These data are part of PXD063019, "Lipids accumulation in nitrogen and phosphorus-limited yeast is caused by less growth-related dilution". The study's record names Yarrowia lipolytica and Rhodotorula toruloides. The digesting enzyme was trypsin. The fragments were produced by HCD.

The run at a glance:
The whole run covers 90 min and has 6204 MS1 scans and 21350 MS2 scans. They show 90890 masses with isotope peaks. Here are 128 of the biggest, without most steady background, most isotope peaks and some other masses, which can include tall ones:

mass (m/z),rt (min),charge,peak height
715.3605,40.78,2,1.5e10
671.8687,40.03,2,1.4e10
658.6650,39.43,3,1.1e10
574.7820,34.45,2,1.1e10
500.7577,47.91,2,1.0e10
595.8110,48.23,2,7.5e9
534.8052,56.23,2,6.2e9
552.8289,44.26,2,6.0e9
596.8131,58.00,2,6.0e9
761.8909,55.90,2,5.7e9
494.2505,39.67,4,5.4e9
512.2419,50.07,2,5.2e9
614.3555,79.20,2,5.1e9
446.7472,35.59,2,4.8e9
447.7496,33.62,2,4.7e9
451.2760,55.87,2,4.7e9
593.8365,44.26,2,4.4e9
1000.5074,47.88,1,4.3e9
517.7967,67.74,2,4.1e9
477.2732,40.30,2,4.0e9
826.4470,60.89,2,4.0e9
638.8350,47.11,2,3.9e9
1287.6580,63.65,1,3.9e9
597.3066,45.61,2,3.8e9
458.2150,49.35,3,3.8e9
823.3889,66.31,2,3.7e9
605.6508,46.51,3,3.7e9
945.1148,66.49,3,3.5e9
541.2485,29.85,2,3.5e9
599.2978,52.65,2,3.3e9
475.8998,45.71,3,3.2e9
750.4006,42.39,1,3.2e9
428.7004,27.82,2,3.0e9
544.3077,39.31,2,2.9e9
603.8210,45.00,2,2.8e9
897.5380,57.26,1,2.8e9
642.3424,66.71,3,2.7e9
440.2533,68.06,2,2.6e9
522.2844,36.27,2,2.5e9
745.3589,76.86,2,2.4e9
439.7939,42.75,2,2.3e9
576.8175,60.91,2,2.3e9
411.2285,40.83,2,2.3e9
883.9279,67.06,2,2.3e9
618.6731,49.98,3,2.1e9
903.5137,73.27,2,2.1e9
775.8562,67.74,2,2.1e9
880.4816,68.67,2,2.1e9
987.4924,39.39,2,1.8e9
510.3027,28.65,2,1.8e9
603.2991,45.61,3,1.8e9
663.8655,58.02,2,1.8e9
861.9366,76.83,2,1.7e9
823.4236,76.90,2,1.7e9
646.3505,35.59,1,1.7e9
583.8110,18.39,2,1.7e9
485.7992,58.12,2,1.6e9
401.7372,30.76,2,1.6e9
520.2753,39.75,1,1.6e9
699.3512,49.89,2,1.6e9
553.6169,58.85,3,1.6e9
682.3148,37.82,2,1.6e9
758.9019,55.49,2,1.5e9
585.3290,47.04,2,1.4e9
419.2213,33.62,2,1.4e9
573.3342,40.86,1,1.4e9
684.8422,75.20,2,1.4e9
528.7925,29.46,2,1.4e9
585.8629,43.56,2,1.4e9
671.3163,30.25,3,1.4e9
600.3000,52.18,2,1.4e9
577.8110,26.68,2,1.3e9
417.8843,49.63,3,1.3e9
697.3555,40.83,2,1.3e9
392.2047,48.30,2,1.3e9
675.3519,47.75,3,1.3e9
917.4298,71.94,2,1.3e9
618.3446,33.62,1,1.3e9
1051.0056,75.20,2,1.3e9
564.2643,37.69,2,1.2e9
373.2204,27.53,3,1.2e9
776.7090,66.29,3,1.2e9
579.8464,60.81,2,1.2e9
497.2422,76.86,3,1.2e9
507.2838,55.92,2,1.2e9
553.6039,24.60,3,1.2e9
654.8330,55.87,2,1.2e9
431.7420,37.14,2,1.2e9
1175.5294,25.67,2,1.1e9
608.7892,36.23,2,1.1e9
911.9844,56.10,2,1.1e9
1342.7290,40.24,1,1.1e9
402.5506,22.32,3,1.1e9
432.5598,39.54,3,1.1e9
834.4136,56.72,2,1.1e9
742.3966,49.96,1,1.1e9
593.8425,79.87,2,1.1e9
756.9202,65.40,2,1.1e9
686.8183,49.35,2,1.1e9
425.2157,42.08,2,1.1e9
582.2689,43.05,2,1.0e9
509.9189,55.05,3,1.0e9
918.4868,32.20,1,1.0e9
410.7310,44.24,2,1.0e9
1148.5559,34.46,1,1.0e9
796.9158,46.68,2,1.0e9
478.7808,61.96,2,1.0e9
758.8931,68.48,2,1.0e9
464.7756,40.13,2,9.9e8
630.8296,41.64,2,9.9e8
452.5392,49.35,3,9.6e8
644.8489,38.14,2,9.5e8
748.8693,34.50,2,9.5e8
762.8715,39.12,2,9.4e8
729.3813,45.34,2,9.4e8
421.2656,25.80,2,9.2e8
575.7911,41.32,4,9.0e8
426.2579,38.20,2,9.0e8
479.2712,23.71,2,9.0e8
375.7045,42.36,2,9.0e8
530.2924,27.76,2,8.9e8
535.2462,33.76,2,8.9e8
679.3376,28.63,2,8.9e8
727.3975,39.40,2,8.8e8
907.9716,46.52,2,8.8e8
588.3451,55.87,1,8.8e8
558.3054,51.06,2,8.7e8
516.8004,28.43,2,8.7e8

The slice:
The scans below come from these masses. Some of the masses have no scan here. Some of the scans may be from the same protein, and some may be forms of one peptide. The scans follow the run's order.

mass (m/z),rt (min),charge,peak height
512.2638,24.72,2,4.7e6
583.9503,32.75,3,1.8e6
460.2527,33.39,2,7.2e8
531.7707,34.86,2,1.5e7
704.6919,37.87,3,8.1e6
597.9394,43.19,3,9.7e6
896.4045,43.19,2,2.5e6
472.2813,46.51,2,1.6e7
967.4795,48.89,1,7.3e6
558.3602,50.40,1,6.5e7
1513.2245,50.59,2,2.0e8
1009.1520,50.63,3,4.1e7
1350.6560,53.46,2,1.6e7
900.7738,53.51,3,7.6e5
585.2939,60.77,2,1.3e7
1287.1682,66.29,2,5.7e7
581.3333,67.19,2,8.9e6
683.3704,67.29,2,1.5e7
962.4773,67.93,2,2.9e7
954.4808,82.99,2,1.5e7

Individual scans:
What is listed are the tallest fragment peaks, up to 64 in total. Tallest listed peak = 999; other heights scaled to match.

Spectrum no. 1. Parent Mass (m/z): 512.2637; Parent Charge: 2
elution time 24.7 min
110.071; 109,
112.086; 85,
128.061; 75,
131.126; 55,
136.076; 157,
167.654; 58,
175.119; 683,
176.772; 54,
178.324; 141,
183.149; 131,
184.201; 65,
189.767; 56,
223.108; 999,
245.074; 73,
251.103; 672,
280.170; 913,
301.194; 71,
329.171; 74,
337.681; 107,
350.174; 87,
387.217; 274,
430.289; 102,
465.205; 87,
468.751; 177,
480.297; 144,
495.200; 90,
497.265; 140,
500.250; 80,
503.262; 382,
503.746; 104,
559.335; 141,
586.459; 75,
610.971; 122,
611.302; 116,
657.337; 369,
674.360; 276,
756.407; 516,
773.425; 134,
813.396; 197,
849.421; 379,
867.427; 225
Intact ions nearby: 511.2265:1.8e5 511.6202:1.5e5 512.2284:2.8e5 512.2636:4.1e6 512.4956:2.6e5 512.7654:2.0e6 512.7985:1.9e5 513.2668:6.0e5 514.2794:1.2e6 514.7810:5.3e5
Best candidate: SYVDEVRR
Match confidence: confident, 99%
Fragment assignments:
ion	m/z
imm R-NH3	112.086
imm Y	136.076
y1	175.119
a2	223.108
b2	251.103
y4^2+	280.170
y5-NH3^2+	329.171
y5^2+	337.681
b3	350.174
y6^2+	387.217
y3	430.289
b4	465.205
y7^2+	468.751
internal-DEVR	500.250
precursor-H2O^2+	503.262
precursor-NH3^2+	503.746
y4	559.335
y5-NH3	657.337
y5	674.360
y6-NH3	756.407
y6	773.425
b7	849.421

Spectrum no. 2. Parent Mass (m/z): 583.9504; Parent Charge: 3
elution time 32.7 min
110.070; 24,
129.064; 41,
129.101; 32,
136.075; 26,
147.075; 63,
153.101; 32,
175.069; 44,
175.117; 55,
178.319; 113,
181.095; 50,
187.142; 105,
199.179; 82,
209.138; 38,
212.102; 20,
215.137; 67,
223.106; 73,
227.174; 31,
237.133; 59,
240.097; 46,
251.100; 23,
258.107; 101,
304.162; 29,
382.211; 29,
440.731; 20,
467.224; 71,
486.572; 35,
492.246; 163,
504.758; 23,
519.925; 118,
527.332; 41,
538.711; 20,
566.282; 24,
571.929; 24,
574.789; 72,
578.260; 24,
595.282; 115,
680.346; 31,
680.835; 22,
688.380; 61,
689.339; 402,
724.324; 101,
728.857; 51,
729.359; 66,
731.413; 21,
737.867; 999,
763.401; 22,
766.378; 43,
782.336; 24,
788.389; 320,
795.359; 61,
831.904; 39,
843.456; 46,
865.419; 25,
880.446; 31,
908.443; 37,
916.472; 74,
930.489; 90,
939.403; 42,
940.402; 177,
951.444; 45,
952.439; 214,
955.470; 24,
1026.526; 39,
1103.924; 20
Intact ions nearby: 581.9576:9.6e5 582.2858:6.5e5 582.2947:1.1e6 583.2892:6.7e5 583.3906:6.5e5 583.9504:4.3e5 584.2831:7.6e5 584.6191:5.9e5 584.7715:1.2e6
Best candidate: SSTPPRTDLAEQYER
Match confidence: confident, 99%
Fragment assignments:
ion	m/z
imm Y	136.075
a2	147.075
b2	175.069
y1	175.117
b3-H2O	258.107
y2	304.162
y3	467.224
y12^3+	492.246
b10-H2O^2+	504.758
y4-NH3	578.260
y4	595.282
y11^2+	689.339
y5	724.324
y12-H2O^2+	728.857
y12-NH3^2+	729.359
y12^2+	737.867
y13^2+	788.389
y6	795.359
y14^2+	831.904
y7	908.443
b9	955.470
b10	1026.526

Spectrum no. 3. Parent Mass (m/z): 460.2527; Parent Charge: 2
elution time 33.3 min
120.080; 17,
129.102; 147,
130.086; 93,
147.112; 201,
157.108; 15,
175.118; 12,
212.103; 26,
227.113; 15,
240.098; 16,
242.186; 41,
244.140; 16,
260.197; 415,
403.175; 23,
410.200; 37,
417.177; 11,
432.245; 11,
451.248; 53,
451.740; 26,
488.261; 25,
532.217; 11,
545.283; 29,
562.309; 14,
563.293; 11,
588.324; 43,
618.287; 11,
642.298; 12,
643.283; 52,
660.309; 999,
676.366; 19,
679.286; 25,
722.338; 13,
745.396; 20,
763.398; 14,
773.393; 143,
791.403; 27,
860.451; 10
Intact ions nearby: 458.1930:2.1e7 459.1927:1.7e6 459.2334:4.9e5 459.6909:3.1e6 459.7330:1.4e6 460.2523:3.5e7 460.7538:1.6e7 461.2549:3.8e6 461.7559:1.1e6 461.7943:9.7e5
Best candidate: RSPFGDLK
Match confidence: confident, 99%
Fragment assignments:
ion	m/z
imm F	120.080
y1-H2O	129.102
y1-NH3	130.086
y1	147.112
b2-NH3	227.113
y2-H2O	242.186
b2	244.140
y2	260.197
internal-PFGD	417.177
y4	432.245
precursor-H2O^2+	451.248
precursor-NH3^2+	451.740
b4	488.261
b5	545.283
b6-H2O	642.298
b6-NH3	643.283
b6	660.309
y6	676.366
a7	745.396
y7	763.398
b7	773.393

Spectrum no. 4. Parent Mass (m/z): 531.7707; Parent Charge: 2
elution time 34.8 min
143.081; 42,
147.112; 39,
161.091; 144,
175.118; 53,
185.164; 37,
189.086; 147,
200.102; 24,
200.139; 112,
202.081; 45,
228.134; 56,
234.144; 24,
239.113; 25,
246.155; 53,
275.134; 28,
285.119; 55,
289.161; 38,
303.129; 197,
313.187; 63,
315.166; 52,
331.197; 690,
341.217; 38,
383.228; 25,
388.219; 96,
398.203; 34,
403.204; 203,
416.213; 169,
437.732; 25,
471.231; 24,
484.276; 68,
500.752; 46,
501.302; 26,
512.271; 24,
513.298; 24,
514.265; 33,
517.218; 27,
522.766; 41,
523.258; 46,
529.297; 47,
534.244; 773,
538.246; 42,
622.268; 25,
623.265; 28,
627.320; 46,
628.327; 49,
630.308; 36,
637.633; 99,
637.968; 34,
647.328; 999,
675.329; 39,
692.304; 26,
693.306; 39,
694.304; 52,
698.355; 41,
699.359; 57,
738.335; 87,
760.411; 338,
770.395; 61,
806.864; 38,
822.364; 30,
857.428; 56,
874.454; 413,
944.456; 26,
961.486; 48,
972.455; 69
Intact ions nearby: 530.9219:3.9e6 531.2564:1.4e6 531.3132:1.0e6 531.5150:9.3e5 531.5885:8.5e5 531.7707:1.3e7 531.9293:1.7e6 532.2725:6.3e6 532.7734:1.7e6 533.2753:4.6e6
Best candidate: TSNLLMNNR
Match confidence: confident, 99%
Fragment assignments:
ion	m/z
a2	161.091
y1	175.118
b2	189.086
internal-NL-CO	200.139
internal-SN	202.081
internal-NL	228.134
a3	275.134
b3-H2O	285.119
y2	289.161
b3	303.129
internal-SNL	315.166
internal-NLL	341.217
a4	388.219
b4-H2O	398.203
y3	403.204
b4	416.213
y7^2+	437.732
a5	501.302
b5-NH3	512.271
y4-NH3	517.218
precursor-H2O^2+	522.766
precursor-NH3^2+	523.258
b5	529.297
y4	534.244
y5-NH3	630.308
y5	647.328
y6	760.411
y7-NH3	857.428
y7	874.454
y8-NH3	944.456
y8	961.486
Another precursor seems to contribute: RAGDAVGAAQAMEDAR, 3+, precursor 530.25. Ions: y2 246.155, b5 471.231, b7 627.320, y6 692.304, b8 698.355

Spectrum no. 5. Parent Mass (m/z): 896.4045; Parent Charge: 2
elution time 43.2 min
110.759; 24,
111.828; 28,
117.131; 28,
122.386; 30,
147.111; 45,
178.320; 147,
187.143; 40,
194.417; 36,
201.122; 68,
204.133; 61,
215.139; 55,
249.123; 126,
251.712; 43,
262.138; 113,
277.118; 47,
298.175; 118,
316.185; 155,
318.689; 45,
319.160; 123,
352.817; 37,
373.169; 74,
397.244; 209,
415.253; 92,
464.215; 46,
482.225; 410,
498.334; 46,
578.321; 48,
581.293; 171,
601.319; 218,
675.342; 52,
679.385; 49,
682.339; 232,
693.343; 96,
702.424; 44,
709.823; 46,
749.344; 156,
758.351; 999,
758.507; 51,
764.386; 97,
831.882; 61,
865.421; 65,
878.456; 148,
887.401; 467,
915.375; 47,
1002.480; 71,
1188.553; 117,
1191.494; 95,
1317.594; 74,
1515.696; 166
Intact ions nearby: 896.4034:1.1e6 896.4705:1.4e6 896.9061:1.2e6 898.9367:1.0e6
Best candidate: EFPTEGEHTYPIEDK
Match confidence: confident, 99%
Fragment assignments:
ion	m/z
y1	147.111
a2	249.123
y2	262.138
b2	277.118
y3-H2O	373.169
y5	601.319
y12^2+	709.823
y13-H2O^2+	749.344
y13^2+	758.351
y6	764.386
y14^2+	831.882
y7	865.421
precursor-H2O^2+	887.401
y8	1002.480
y10	1188.553
b10	1191.494
y11	1317.594
y13	1515.696

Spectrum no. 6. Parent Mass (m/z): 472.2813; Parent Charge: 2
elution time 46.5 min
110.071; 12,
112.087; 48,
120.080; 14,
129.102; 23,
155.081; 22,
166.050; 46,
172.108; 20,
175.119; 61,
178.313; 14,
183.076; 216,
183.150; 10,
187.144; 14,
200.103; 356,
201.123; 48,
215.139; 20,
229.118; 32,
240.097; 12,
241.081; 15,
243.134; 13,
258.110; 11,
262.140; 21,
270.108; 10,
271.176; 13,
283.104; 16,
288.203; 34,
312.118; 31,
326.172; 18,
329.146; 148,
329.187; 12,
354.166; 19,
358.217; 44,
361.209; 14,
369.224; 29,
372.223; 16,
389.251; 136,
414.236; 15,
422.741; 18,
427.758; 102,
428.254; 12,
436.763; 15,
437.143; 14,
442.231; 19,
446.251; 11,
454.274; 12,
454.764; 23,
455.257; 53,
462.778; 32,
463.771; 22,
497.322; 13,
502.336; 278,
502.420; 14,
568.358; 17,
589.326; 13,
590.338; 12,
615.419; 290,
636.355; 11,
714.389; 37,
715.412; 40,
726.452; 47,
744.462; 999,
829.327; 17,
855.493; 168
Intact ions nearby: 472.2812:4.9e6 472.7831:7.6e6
Best candidate: AQEILTIR
Match confidence: confident, 99%
Fragment assignments:
ion	m/z
imm R-NH3	112.087
a2	172.108
y1	175.119
b2-NH3	183.076
internal-LT-CO	187.144
b2	200.103
internal-LT	215.139
internal-QE-H2O	240.097
internal-EI	243.134
internal-QE	258.110
y2-NH3	271.176
y2	288.203
b3-NH3	312.118
b3	329.146
y3-NH3	372.223
y3	389.251
a4	414.236
y7-H2O^2+	427.758
y7-NH3^2+	428.254
y7^2+	436.763
b4	442.231
precursor-NH3^2+	463.771
y4	502.336
y5	615.419
y6-H2O	726.452
y6	744.462
y7-NH3	855.493

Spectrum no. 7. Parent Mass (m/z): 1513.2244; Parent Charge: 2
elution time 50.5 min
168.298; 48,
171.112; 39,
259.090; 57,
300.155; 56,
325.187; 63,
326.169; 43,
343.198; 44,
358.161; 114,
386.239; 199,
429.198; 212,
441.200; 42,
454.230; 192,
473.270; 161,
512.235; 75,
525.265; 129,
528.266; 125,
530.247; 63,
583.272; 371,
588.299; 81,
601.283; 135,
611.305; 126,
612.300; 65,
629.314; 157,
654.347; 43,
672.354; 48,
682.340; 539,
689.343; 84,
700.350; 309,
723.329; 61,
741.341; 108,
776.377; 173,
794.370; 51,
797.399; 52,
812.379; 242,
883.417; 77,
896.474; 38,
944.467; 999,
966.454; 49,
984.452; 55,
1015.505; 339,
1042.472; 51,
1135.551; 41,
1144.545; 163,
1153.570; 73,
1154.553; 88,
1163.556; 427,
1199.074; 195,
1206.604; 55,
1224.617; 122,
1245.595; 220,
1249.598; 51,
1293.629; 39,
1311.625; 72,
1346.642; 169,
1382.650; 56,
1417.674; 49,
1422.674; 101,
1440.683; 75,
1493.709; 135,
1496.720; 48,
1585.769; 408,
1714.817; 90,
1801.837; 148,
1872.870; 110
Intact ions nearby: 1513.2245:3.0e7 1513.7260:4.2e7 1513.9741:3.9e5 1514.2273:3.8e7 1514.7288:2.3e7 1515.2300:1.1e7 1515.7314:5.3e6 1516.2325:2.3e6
Best candidate: AVEEVTAPVEQASEAPATTEAPASTDSPAAK
Match confidence: confident, 99%
Fragment assignments:
ion	m/z
b2	171.112
internal-EE	259.090
b3	300.155
internal-PVE	326.169
internal-VEE	358.161
y4	386.239
b4	429.198
internal-PVEQ	454.230
y5	473.270
internal-PVEQA	525.265
b5	528.266
y6	588.299
b6-H2O	611.305
internal-PVEQAS	612.300
b6	629.314
a7	672.354
b7-H2O	682.340
y7	689.343
b7	700.350
y8	776.377
b8	797.399
b9	896.474
y10	944.467
y11	1015.505
b11-H2O	1135.551
y12	1144.545
b11	1153.570
y24-H2O^2+	1154.553
y24^2+	1163.556
y25^2+	1199.074
b12-H2O	1206.604
b12	1224.617
y13	1245.595
y26^2+	1249.598
b13-H2O	1293.629
y14	1346.642
y15	1417.674
b14-H2O	1422.674
b14	1440.683
b15-H2O	1493.709
y16-H2O	1496.720
y17	1585.769
y18	1714.817
y19	1801.837
y20	1872.870

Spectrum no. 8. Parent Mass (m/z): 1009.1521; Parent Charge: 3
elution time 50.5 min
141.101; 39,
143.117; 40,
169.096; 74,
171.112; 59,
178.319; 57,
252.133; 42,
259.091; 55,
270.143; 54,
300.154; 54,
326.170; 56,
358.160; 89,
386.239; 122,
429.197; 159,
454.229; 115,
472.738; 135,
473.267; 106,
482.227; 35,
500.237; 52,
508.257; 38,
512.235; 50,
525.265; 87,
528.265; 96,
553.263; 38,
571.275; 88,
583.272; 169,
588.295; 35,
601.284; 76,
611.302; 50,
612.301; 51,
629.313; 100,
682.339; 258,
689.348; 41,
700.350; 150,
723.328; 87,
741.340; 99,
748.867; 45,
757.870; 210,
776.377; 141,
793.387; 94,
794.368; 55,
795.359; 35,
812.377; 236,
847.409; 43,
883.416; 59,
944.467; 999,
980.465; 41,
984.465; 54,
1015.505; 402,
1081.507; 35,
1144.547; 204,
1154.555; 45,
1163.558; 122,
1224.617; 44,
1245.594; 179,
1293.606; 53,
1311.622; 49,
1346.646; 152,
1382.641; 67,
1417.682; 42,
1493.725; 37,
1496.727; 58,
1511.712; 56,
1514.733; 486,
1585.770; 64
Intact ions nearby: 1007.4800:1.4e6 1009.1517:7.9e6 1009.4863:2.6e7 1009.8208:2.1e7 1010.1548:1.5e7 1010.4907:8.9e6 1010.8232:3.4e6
The same neutral mass as scan 7, in a different charge state and at about the same time. Recurring here: scan 7's y10, y11, y12, y13, y14, y15, y17 and y24^2+.
Best candidate: AVEEVTAPVEQASEAPATTEAPASTDSPAAK
Match confidence: confident, 99%
Fragment assignments:
ion	m/z
internal-AP-CO	141.101
a2	143.117
internal-AP	169.096
b2	171.112
internal-TAP-H2O	252.133
internal-EE	259.091
internal-TAP	270.143
b3	300.154
internal-PVE	326.170
internal-VEE	358.160
y4	386.239
b4	429.197
internal-PVEQ	454.229
y10^2+	472.738
y5	473.267
internal-PATTE	500.237
y11^2+	508.257
internal-PVEQA	525.265
b5	528.265
y6-NH3	571.275
y6	588.295
b6-H2O	611.302
internal-PVEQAS	612.301
b6	629.313
b7-H2O	682.339
y7	689.348
b7	700.350
y16-H2O^2+	748.867
y16^2+	757.870
y8	776.377
y17^2+	793.387
y9	847.409
y10	944.467
y11	1015.505
y12	1144.547
y24-H2O^2+	1154.555
y24^2+	1163.558
b12	1224.617
y13	1245.594
y14	1346.646
y15	1417.682
y16-H2O	1496.727
b15	1511.712
y16	1514.733
y17	1585.770

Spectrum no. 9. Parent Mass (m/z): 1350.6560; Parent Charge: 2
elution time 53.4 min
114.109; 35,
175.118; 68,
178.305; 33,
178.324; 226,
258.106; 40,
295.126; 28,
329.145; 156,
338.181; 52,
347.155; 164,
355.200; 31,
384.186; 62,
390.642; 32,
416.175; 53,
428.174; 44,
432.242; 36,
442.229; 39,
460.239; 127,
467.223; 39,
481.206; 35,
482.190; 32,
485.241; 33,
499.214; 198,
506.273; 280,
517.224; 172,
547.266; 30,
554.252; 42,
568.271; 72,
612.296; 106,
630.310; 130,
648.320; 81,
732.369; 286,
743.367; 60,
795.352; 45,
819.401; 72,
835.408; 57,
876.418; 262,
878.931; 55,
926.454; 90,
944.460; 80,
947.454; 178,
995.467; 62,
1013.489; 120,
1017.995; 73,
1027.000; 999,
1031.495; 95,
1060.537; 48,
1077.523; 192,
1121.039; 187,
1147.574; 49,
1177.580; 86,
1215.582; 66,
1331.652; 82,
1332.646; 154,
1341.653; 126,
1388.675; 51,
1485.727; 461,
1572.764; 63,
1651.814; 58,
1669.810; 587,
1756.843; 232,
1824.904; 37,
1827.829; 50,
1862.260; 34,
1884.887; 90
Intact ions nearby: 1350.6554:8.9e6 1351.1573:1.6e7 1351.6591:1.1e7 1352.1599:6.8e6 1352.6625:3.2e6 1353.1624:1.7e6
Best candidate: SSTAISTPAGASPSPGPSSLAGSPEPAYR
Match confidence: confident, 99%
Fragment assignments:
ion	m/z
y1	175.118
b3-H2O	258.106
b4-H2O	329.145
y2	338.181
b4	347.155
internal-PAGAS	384.186
a5	432.242
b5-H2O	442.229
b5	460.239
y4	506.273
b6	547.266
b7-H2O	630.310
b7	648.320
y6	732.369
y15^2+	743.367
y7	819.401
y17^2+	835.408
y8	876.418
y18^2+	878.931
b11-H2O	926.454
b11	944.460
y9	947.454
b12-H2O	1013.489
y22-H2O^2+	1017.995
y22^2+	1027.000
b12	1031.495
y10	1060.537
y23^2+	1077.523
y24^2+	1121.039
y11	1147.574
y25^2+	1177.580
b14	1215.582
y13	1331.652
precursor-H2O^2+	1341.653
y14	1388.675
y15	1485.727
y16	1572.764
y17-H2O	1651.814
y17	1669.810
y18	1756.843
b21	1824.904
y20	1884.887

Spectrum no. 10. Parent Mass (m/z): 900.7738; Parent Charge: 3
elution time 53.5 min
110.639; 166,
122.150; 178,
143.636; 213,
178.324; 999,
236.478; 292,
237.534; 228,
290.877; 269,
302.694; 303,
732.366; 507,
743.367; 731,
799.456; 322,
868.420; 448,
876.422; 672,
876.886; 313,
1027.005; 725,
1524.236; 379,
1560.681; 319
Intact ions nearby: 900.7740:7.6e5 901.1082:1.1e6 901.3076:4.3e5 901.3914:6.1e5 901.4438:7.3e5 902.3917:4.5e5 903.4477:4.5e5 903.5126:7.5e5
Same neutral mass as scan 9, at another charge and at about the same time. The peaks in common include that scan's y6, y8, y15^2+ and y22^2+.
Best candidate: SSTAISTPAGASPSPGPSSLAGSPEPAYR
Match confidence: possible, 60%
Fragment assignments:
ion	m/z
y6	732.366
y15^2+	743.367
y8	876.422
y22^2+	1027.005

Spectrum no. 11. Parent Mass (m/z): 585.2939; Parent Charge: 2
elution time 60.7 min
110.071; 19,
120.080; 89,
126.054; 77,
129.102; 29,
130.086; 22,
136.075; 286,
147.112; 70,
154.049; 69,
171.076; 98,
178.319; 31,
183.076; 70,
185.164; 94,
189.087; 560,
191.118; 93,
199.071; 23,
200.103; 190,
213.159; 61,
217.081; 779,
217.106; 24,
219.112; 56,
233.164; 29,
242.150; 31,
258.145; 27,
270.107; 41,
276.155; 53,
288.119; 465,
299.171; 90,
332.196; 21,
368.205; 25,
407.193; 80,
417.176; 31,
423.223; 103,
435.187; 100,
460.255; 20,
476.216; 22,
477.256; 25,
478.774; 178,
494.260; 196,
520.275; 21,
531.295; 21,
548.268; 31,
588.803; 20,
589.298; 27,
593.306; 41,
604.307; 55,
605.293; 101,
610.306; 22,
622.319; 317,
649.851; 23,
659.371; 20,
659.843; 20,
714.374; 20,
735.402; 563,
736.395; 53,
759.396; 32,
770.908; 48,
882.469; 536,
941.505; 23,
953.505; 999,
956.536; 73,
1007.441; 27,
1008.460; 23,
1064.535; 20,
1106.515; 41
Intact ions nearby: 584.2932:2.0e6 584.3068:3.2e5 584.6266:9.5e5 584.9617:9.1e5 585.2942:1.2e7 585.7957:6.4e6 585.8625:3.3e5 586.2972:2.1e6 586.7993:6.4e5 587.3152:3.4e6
Best candidate: SEAFIQAFEK
Match confidence: confident, 99%
Fragment assignments:
ion	m/z
imm F	120.080
y1-H2O	129.102
y1-NH3	130.086
y1	147.112
a2	189.087
internal-AF-CO	191.118
b2-H2O	199.071
internal-QA	200.103
b2	217.081
internal-AF	219.112
internal-IQ	242.150
y2-H2O	258.145
b3-H2O	270.107
y2	276.155
b3	288.119
internal-AFI	332.196
y6^2+	368.205
a4	407.193
b4-H2O	417.176
y3	423.223
b4	435.187
internal-AFIQ	460.255
internal-QAFE	476.216
y8^2+	477.256
y4	494.260
a5	520.275
b5	548.268
y5-H2O	604.307
y5-NH3	605.293
y5	622.319
y6	735.402
y7	882.469
y8	953.505
y9-H2O	1064.535

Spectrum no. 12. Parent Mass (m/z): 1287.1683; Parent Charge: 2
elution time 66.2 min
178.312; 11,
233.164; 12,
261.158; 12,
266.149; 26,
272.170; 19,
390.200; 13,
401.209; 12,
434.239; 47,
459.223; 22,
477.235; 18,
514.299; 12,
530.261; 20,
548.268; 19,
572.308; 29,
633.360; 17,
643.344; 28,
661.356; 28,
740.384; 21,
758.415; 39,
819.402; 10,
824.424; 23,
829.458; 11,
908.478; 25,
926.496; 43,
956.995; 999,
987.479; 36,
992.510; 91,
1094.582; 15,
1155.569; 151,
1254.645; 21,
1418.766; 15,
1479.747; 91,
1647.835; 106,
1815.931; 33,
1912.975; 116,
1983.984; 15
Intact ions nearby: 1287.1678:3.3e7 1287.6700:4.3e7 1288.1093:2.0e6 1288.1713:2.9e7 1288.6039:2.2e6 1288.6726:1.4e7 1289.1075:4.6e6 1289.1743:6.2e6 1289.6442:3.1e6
Best candidate: FIESIAPPAPAPGAVPAPAGSSSSAAPR
Match confidence: probable, 90%
Fragment assignments:
ion	m/z
a2	233.164
b2	261.158
internal-APP	266.149
y2	272.170
b3	390.200
internal-PPAPA	434.239
b4-H2O	459.223
b4	477.235
b5-H2O	572.308
a6	633.360
b6-H2O	643.344
b6	661.356
y17^2+	740.384
b7	758.415
y9	819.402
y19^2+	824.424
y21^2+	908.478
b9	926.496
y22^2+	956.995
y11	987.479
y23^2+	992.510
b11	1094.582
y13	1155.569
y14	1254.645
b15	1418.766
y17	1479.747
y19	1647.835
y21	1815.931
y22	1912.975

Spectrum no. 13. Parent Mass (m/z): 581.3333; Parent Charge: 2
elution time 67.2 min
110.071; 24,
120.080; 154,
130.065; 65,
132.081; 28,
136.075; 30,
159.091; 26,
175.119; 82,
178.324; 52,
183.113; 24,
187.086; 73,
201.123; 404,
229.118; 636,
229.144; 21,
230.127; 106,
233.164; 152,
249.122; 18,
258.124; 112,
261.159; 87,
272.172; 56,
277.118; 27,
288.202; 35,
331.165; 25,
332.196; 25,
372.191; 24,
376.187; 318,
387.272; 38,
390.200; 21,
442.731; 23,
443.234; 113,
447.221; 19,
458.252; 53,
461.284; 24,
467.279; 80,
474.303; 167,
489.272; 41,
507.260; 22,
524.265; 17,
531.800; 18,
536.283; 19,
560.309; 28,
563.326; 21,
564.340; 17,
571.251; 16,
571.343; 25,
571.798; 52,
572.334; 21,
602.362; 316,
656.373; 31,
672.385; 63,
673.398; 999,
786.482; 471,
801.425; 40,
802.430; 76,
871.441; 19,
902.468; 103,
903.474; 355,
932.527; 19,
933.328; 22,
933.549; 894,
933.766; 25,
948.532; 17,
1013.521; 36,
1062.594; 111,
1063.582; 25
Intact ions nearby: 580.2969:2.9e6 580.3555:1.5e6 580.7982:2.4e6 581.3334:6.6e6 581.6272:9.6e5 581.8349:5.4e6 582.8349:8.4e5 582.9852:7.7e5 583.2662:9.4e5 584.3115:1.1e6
Best candidate: VEFLAQSVLR
Match confidence: confident, 99%
Fragment assignments:
ion	m/z
imm F	120.080
y1	175.119
a2	201.123
b2	229.118
internal-FL-CO	233.164
internal-EF-CO	249.122
internal-FL	261.159
internal-EF	277.118
y2	288.202
internal-FLA	332.196
internal-EFL-H2O	372.191
b3	376.187
y3	387.272
internal-EFL	390.200
y8^2+	467.279
y4	474.303
b4	489.272
y9^2+	531.800
b5	560.309
precursor-H2O^2+	572.334
y5	602.362
y6-NH3	656.373
y6	673.398
y7	786.482
y8	933.549
y9	1062.594

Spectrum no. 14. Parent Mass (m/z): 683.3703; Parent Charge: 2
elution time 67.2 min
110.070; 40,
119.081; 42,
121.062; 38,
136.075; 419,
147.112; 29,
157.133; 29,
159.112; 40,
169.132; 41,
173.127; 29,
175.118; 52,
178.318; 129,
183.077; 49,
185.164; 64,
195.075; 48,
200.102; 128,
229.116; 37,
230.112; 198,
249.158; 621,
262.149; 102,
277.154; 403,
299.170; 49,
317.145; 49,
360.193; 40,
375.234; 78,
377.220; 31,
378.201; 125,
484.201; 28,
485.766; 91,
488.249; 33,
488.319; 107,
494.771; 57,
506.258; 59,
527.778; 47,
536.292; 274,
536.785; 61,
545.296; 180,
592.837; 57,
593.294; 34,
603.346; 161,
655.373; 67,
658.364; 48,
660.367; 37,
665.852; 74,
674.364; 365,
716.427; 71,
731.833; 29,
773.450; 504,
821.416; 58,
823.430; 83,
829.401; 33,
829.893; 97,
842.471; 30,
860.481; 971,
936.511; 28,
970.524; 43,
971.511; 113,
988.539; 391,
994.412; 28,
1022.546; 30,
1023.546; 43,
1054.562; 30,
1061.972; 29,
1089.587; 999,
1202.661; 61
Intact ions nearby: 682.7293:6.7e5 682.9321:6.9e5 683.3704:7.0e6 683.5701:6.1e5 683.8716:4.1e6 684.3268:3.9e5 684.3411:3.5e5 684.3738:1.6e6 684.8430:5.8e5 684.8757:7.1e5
Best candidate: YLTQSGLDLLSR
Match confidence: confident, 99%
Fragment assignments:
ion	m/z
imm Y	136.075
y1	175.118
internal-LD	229.116
internal-TQ	230.112
a2	249.158
y2	262.149
b2	277.154
internal-TQS	317.145
b3-H2O	360.193
y3	375.234
b3	378.201
y9-H2O^2+	485.766
b4-H2O	488.249
y4	488.319
y9^2+	494.771
b4	506.258
y10-H2O^2+	536.292
y10-NH3^2+	536.785
y10^2+	545.296
y11-H2O^2+	592.837
b5	593.294
y5	603.346
precursor-H2O^2+	674.364
y6	716.427
y7	773.450
y8-H2O	842.471
y8	860.481
y9-H2O	970.524
y9-NH3	971.511
y9	988.539
y10	1089.587
y11	1202.661

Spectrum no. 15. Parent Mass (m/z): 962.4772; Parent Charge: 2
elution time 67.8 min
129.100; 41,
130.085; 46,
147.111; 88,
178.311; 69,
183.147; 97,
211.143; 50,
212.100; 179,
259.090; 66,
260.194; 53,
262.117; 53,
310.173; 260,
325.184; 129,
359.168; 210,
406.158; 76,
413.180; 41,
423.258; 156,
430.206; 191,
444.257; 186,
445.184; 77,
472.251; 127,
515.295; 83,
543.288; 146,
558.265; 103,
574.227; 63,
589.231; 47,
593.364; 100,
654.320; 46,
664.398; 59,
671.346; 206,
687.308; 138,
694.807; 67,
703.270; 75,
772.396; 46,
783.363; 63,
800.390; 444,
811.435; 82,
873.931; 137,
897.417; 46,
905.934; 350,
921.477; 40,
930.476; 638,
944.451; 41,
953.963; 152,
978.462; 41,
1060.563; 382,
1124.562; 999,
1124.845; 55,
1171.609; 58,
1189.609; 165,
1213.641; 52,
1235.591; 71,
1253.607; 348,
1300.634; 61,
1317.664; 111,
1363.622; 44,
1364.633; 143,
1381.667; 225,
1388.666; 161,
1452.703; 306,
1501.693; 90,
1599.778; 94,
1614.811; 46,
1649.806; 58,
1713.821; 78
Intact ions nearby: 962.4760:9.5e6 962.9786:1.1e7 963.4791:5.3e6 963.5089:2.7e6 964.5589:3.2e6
Best candidate: LPNFAQEPSEM[Oxidation]AGLLYK
Match confidence: confident, 99%
Fragment assignments:
ion	m/z
y1-H2O	129.100
y1-NH3	130.085
y1	147.111
a2	183.147
b2	211.143
internal-PN	212.100
internal-NF	262.117
y2	310.173
b3	325.184
internal-PNF	359.168
y3	423.258
internal-PNFA	430.206
a4	444.257
b4	472.251
a5	515.295
b5	543.288
internal-PNFAQ	558.265
y5	593.364
b6-NH3	654.320
y6	664.398
b6	671.346
internal-PNFAQE	687.308
a7	772.396
b7-NH3	783.363
b7	800.390
y7	811.435
y16-CH4SO^2+	873.931
y16-NH3^2+	897.417
y16^2+	905.934
precursor-CH4SO^2+	930.476
precursor-NH3^2+	953.963
y10-CH4SO	1060.563
y10	1124.562
y11-CH4SO	1189.609
y11-H2O	1235.591
y11	1253.607
y12-CH4SO	1317.664
y12-NH3	1364.633
y12	1381.667
y13	1452.703
b14	1501.693
y14	1599.778
b15	1614.811
y15-CH4SO	1649.806
y15	1713.821

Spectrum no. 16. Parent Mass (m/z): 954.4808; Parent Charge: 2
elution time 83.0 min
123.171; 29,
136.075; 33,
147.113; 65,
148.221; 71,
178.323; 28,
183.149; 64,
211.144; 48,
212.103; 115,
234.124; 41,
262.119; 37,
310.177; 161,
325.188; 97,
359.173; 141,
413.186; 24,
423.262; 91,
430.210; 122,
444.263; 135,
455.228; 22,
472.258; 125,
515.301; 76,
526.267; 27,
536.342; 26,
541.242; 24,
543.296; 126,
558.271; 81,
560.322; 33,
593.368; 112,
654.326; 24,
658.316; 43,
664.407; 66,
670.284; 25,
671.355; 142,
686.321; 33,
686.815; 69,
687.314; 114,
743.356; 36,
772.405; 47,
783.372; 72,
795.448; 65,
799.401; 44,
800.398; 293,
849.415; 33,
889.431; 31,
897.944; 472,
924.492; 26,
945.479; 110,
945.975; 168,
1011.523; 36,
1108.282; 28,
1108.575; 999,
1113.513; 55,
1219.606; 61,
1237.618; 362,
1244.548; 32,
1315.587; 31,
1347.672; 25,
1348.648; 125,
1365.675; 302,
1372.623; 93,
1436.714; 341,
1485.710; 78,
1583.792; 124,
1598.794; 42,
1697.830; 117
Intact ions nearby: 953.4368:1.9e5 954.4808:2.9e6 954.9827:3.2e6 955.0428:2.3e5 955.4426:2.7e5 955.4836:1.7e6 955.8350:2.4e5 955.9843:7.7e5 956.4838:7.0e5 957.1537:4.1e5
Relative to scan 15, the neutral mass is about 15.99 Da lighter. Recurring here: that scan's b5, b6, b7, y1, y2, y3, y5 and y6. Moved by the same mass: scan 15's b14 to 1485.710, b15 to 1598.794, y7 to 795.448, y10 to 1108.575, y11 to 1237.618.
Best candidate: LPNFAQEPSEMAGLLYK
Match confidence: confident, 99%
Fragment assignments:
ion	m/z
imm Y	136.075
y1	147.113
a2	183.149
b2	211.144
internal-PN	212.103
internal-NF-CO	234.124
internal-NF	262.119
y2	310.177
b3	325.188
internal-PNF	359.173
y3	423.262
internal-PNFA	430.210
a4	444.263
b4-NH3	455.228
b4	472.258
a5	515.301
b5-NH3	526.267
y4	536.342
b5	543.296
internal-PNFAQ	558.271
y5	593.368
b6-NH3	654.326
y6	664.407
b6	671.355
internal-PNFAQE	687.314
a7	772.405
b7-NH3	783.372
y7	795.448
b7	800.398
y15^2+	849.415
y16-NH3^2+	889.431
y16^2+	897.944
y8	924.492
precursor-H2O^2+	945.479
precursor-NH3^2+	945.975
y9	1011.523
y10	1108.575
b10	1113.513
y11-H2O	1219.606
y11	1237.618
y12-H2O	1347.672
y12-NH3	1348.648
y12	1365.675
b13	1372.623
y13	1436.714
b14	1485.710
y14	1583.792
b15	1598.794
y15	1697.830

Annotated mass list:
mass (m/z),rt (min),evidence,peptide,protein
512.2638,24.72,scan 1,SYVDEVRR,3-methyl-2-oxobutanoate hydroxymethyltransferase (A0A0K3C5U5)
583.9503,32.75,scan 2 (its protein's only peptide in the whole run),SSTPPRTDLAEQYER,Altered inheritance of mitochondria protein 41 (A0A0K3CK96) (rests on one peptide)
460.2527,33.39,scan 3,RSPFGDLK,Uncharacterized protein (A0A0K3C4S4)
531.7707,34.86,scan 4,TSNLLMNNR,cyclin-dependent kinase (A0A061AV61)
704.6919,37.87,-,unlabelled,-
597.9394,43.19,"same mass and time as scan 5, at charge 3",EFPTEGEHTYPIEDK,3-methyl-2-oxobutanoate hydroxymethyltransferase (A0A0K3C5U5)
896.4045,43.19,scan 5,EFPTEGEHTYPIEDK,3-methyl-2-oxobutanoate hydroxymethyltransferase (A0A0K3C5U5)
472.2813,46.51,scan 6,AQEILTIR,Uncharacterized protein (A0A2T0AIA4)
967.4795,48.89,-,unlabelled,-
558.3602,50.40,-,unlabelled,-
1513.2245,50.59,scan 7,AVEEVTAPVEQASEAPATTEAPASTDSPAAK,Uncharacterized protein (A0A0K3C4S4)
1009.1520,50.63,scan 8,AVEEVTAPVEQASEAPATTEAPASTDSPAAK,Uncharacterized protein (A0A0K3C4S4)
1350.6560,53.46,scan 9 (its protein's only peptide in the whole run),SSTAISTPAGASPSPGPSSLAGSPEPAYR,Uncharacterized protein (A0A2T0AAK2) (rests on one peptide)
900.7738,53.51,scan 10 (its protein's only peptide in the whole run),SSTAISTPAGASPSPGPSSLAGSPEPAYR (uncertain),"Uncharacterized protein (A0A2T0AAK2), if the peptide is right (rests on one peptide)"
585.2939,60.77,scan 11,SEAFIQAFEK,Uncharacterized protein (A0A2T0AIA4)
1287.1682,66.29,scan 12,FIESIAPPAPAPGAVPAPAGSSSSAAPR,3-methyl-2-oxobutanoate hydroxymethyltransferase (A0A0K3C5U5)
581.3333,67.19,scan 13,VEFLAQSVLR,Uncharacterized protein (A0A2T0AIA4)
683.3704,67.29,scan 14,YLTQSGLDLLSR,cyclin-dependent kinase (A0A061AV61)
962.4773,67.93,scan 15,LPNFAQEPSEM[Oxidation]AGLLYK,FGENESH: predicted gene_1.392 protein (A0A0K3CBL4)
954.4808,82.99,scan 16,LPNFAQEPSEMAGLLYK,FGENESH: predicted gene_1.392 protein (A0A0K3CBL4)

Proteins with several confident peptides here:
- Scans 1, 5 and 12: 3 peptides of 3-methyl-2-oxobutanoate hydroxymethyltransferase (FGENESH: predicted gene_1.69, A0A0K3C5U5). These scans cover residues 142-169, 386-393 and 395-409 of its 425 residues.
- Scans 3, 7 and 8: 2 peptides of Uncharacterized protein (FGENESH: predicted gene_1.505, A0A0K3C4S4). These scans cover residues 20-50 and 64-71 of its 380 residues.
- Scans 4 and 14: 2 peptides of cyclin-dependent kinase (RHTO0S_06e02256g, A0A061AV61). These scans cover residues 229-237 and 355-366 of its 429 residues.
- Scans 6, 11 and 13: 3 peptides of Uncharacterized protein (AAT19DRAFT_8806, A0A2T0AIA4). These scans cover residues 294-303, 446-455 and 488-495 of its 496 residues.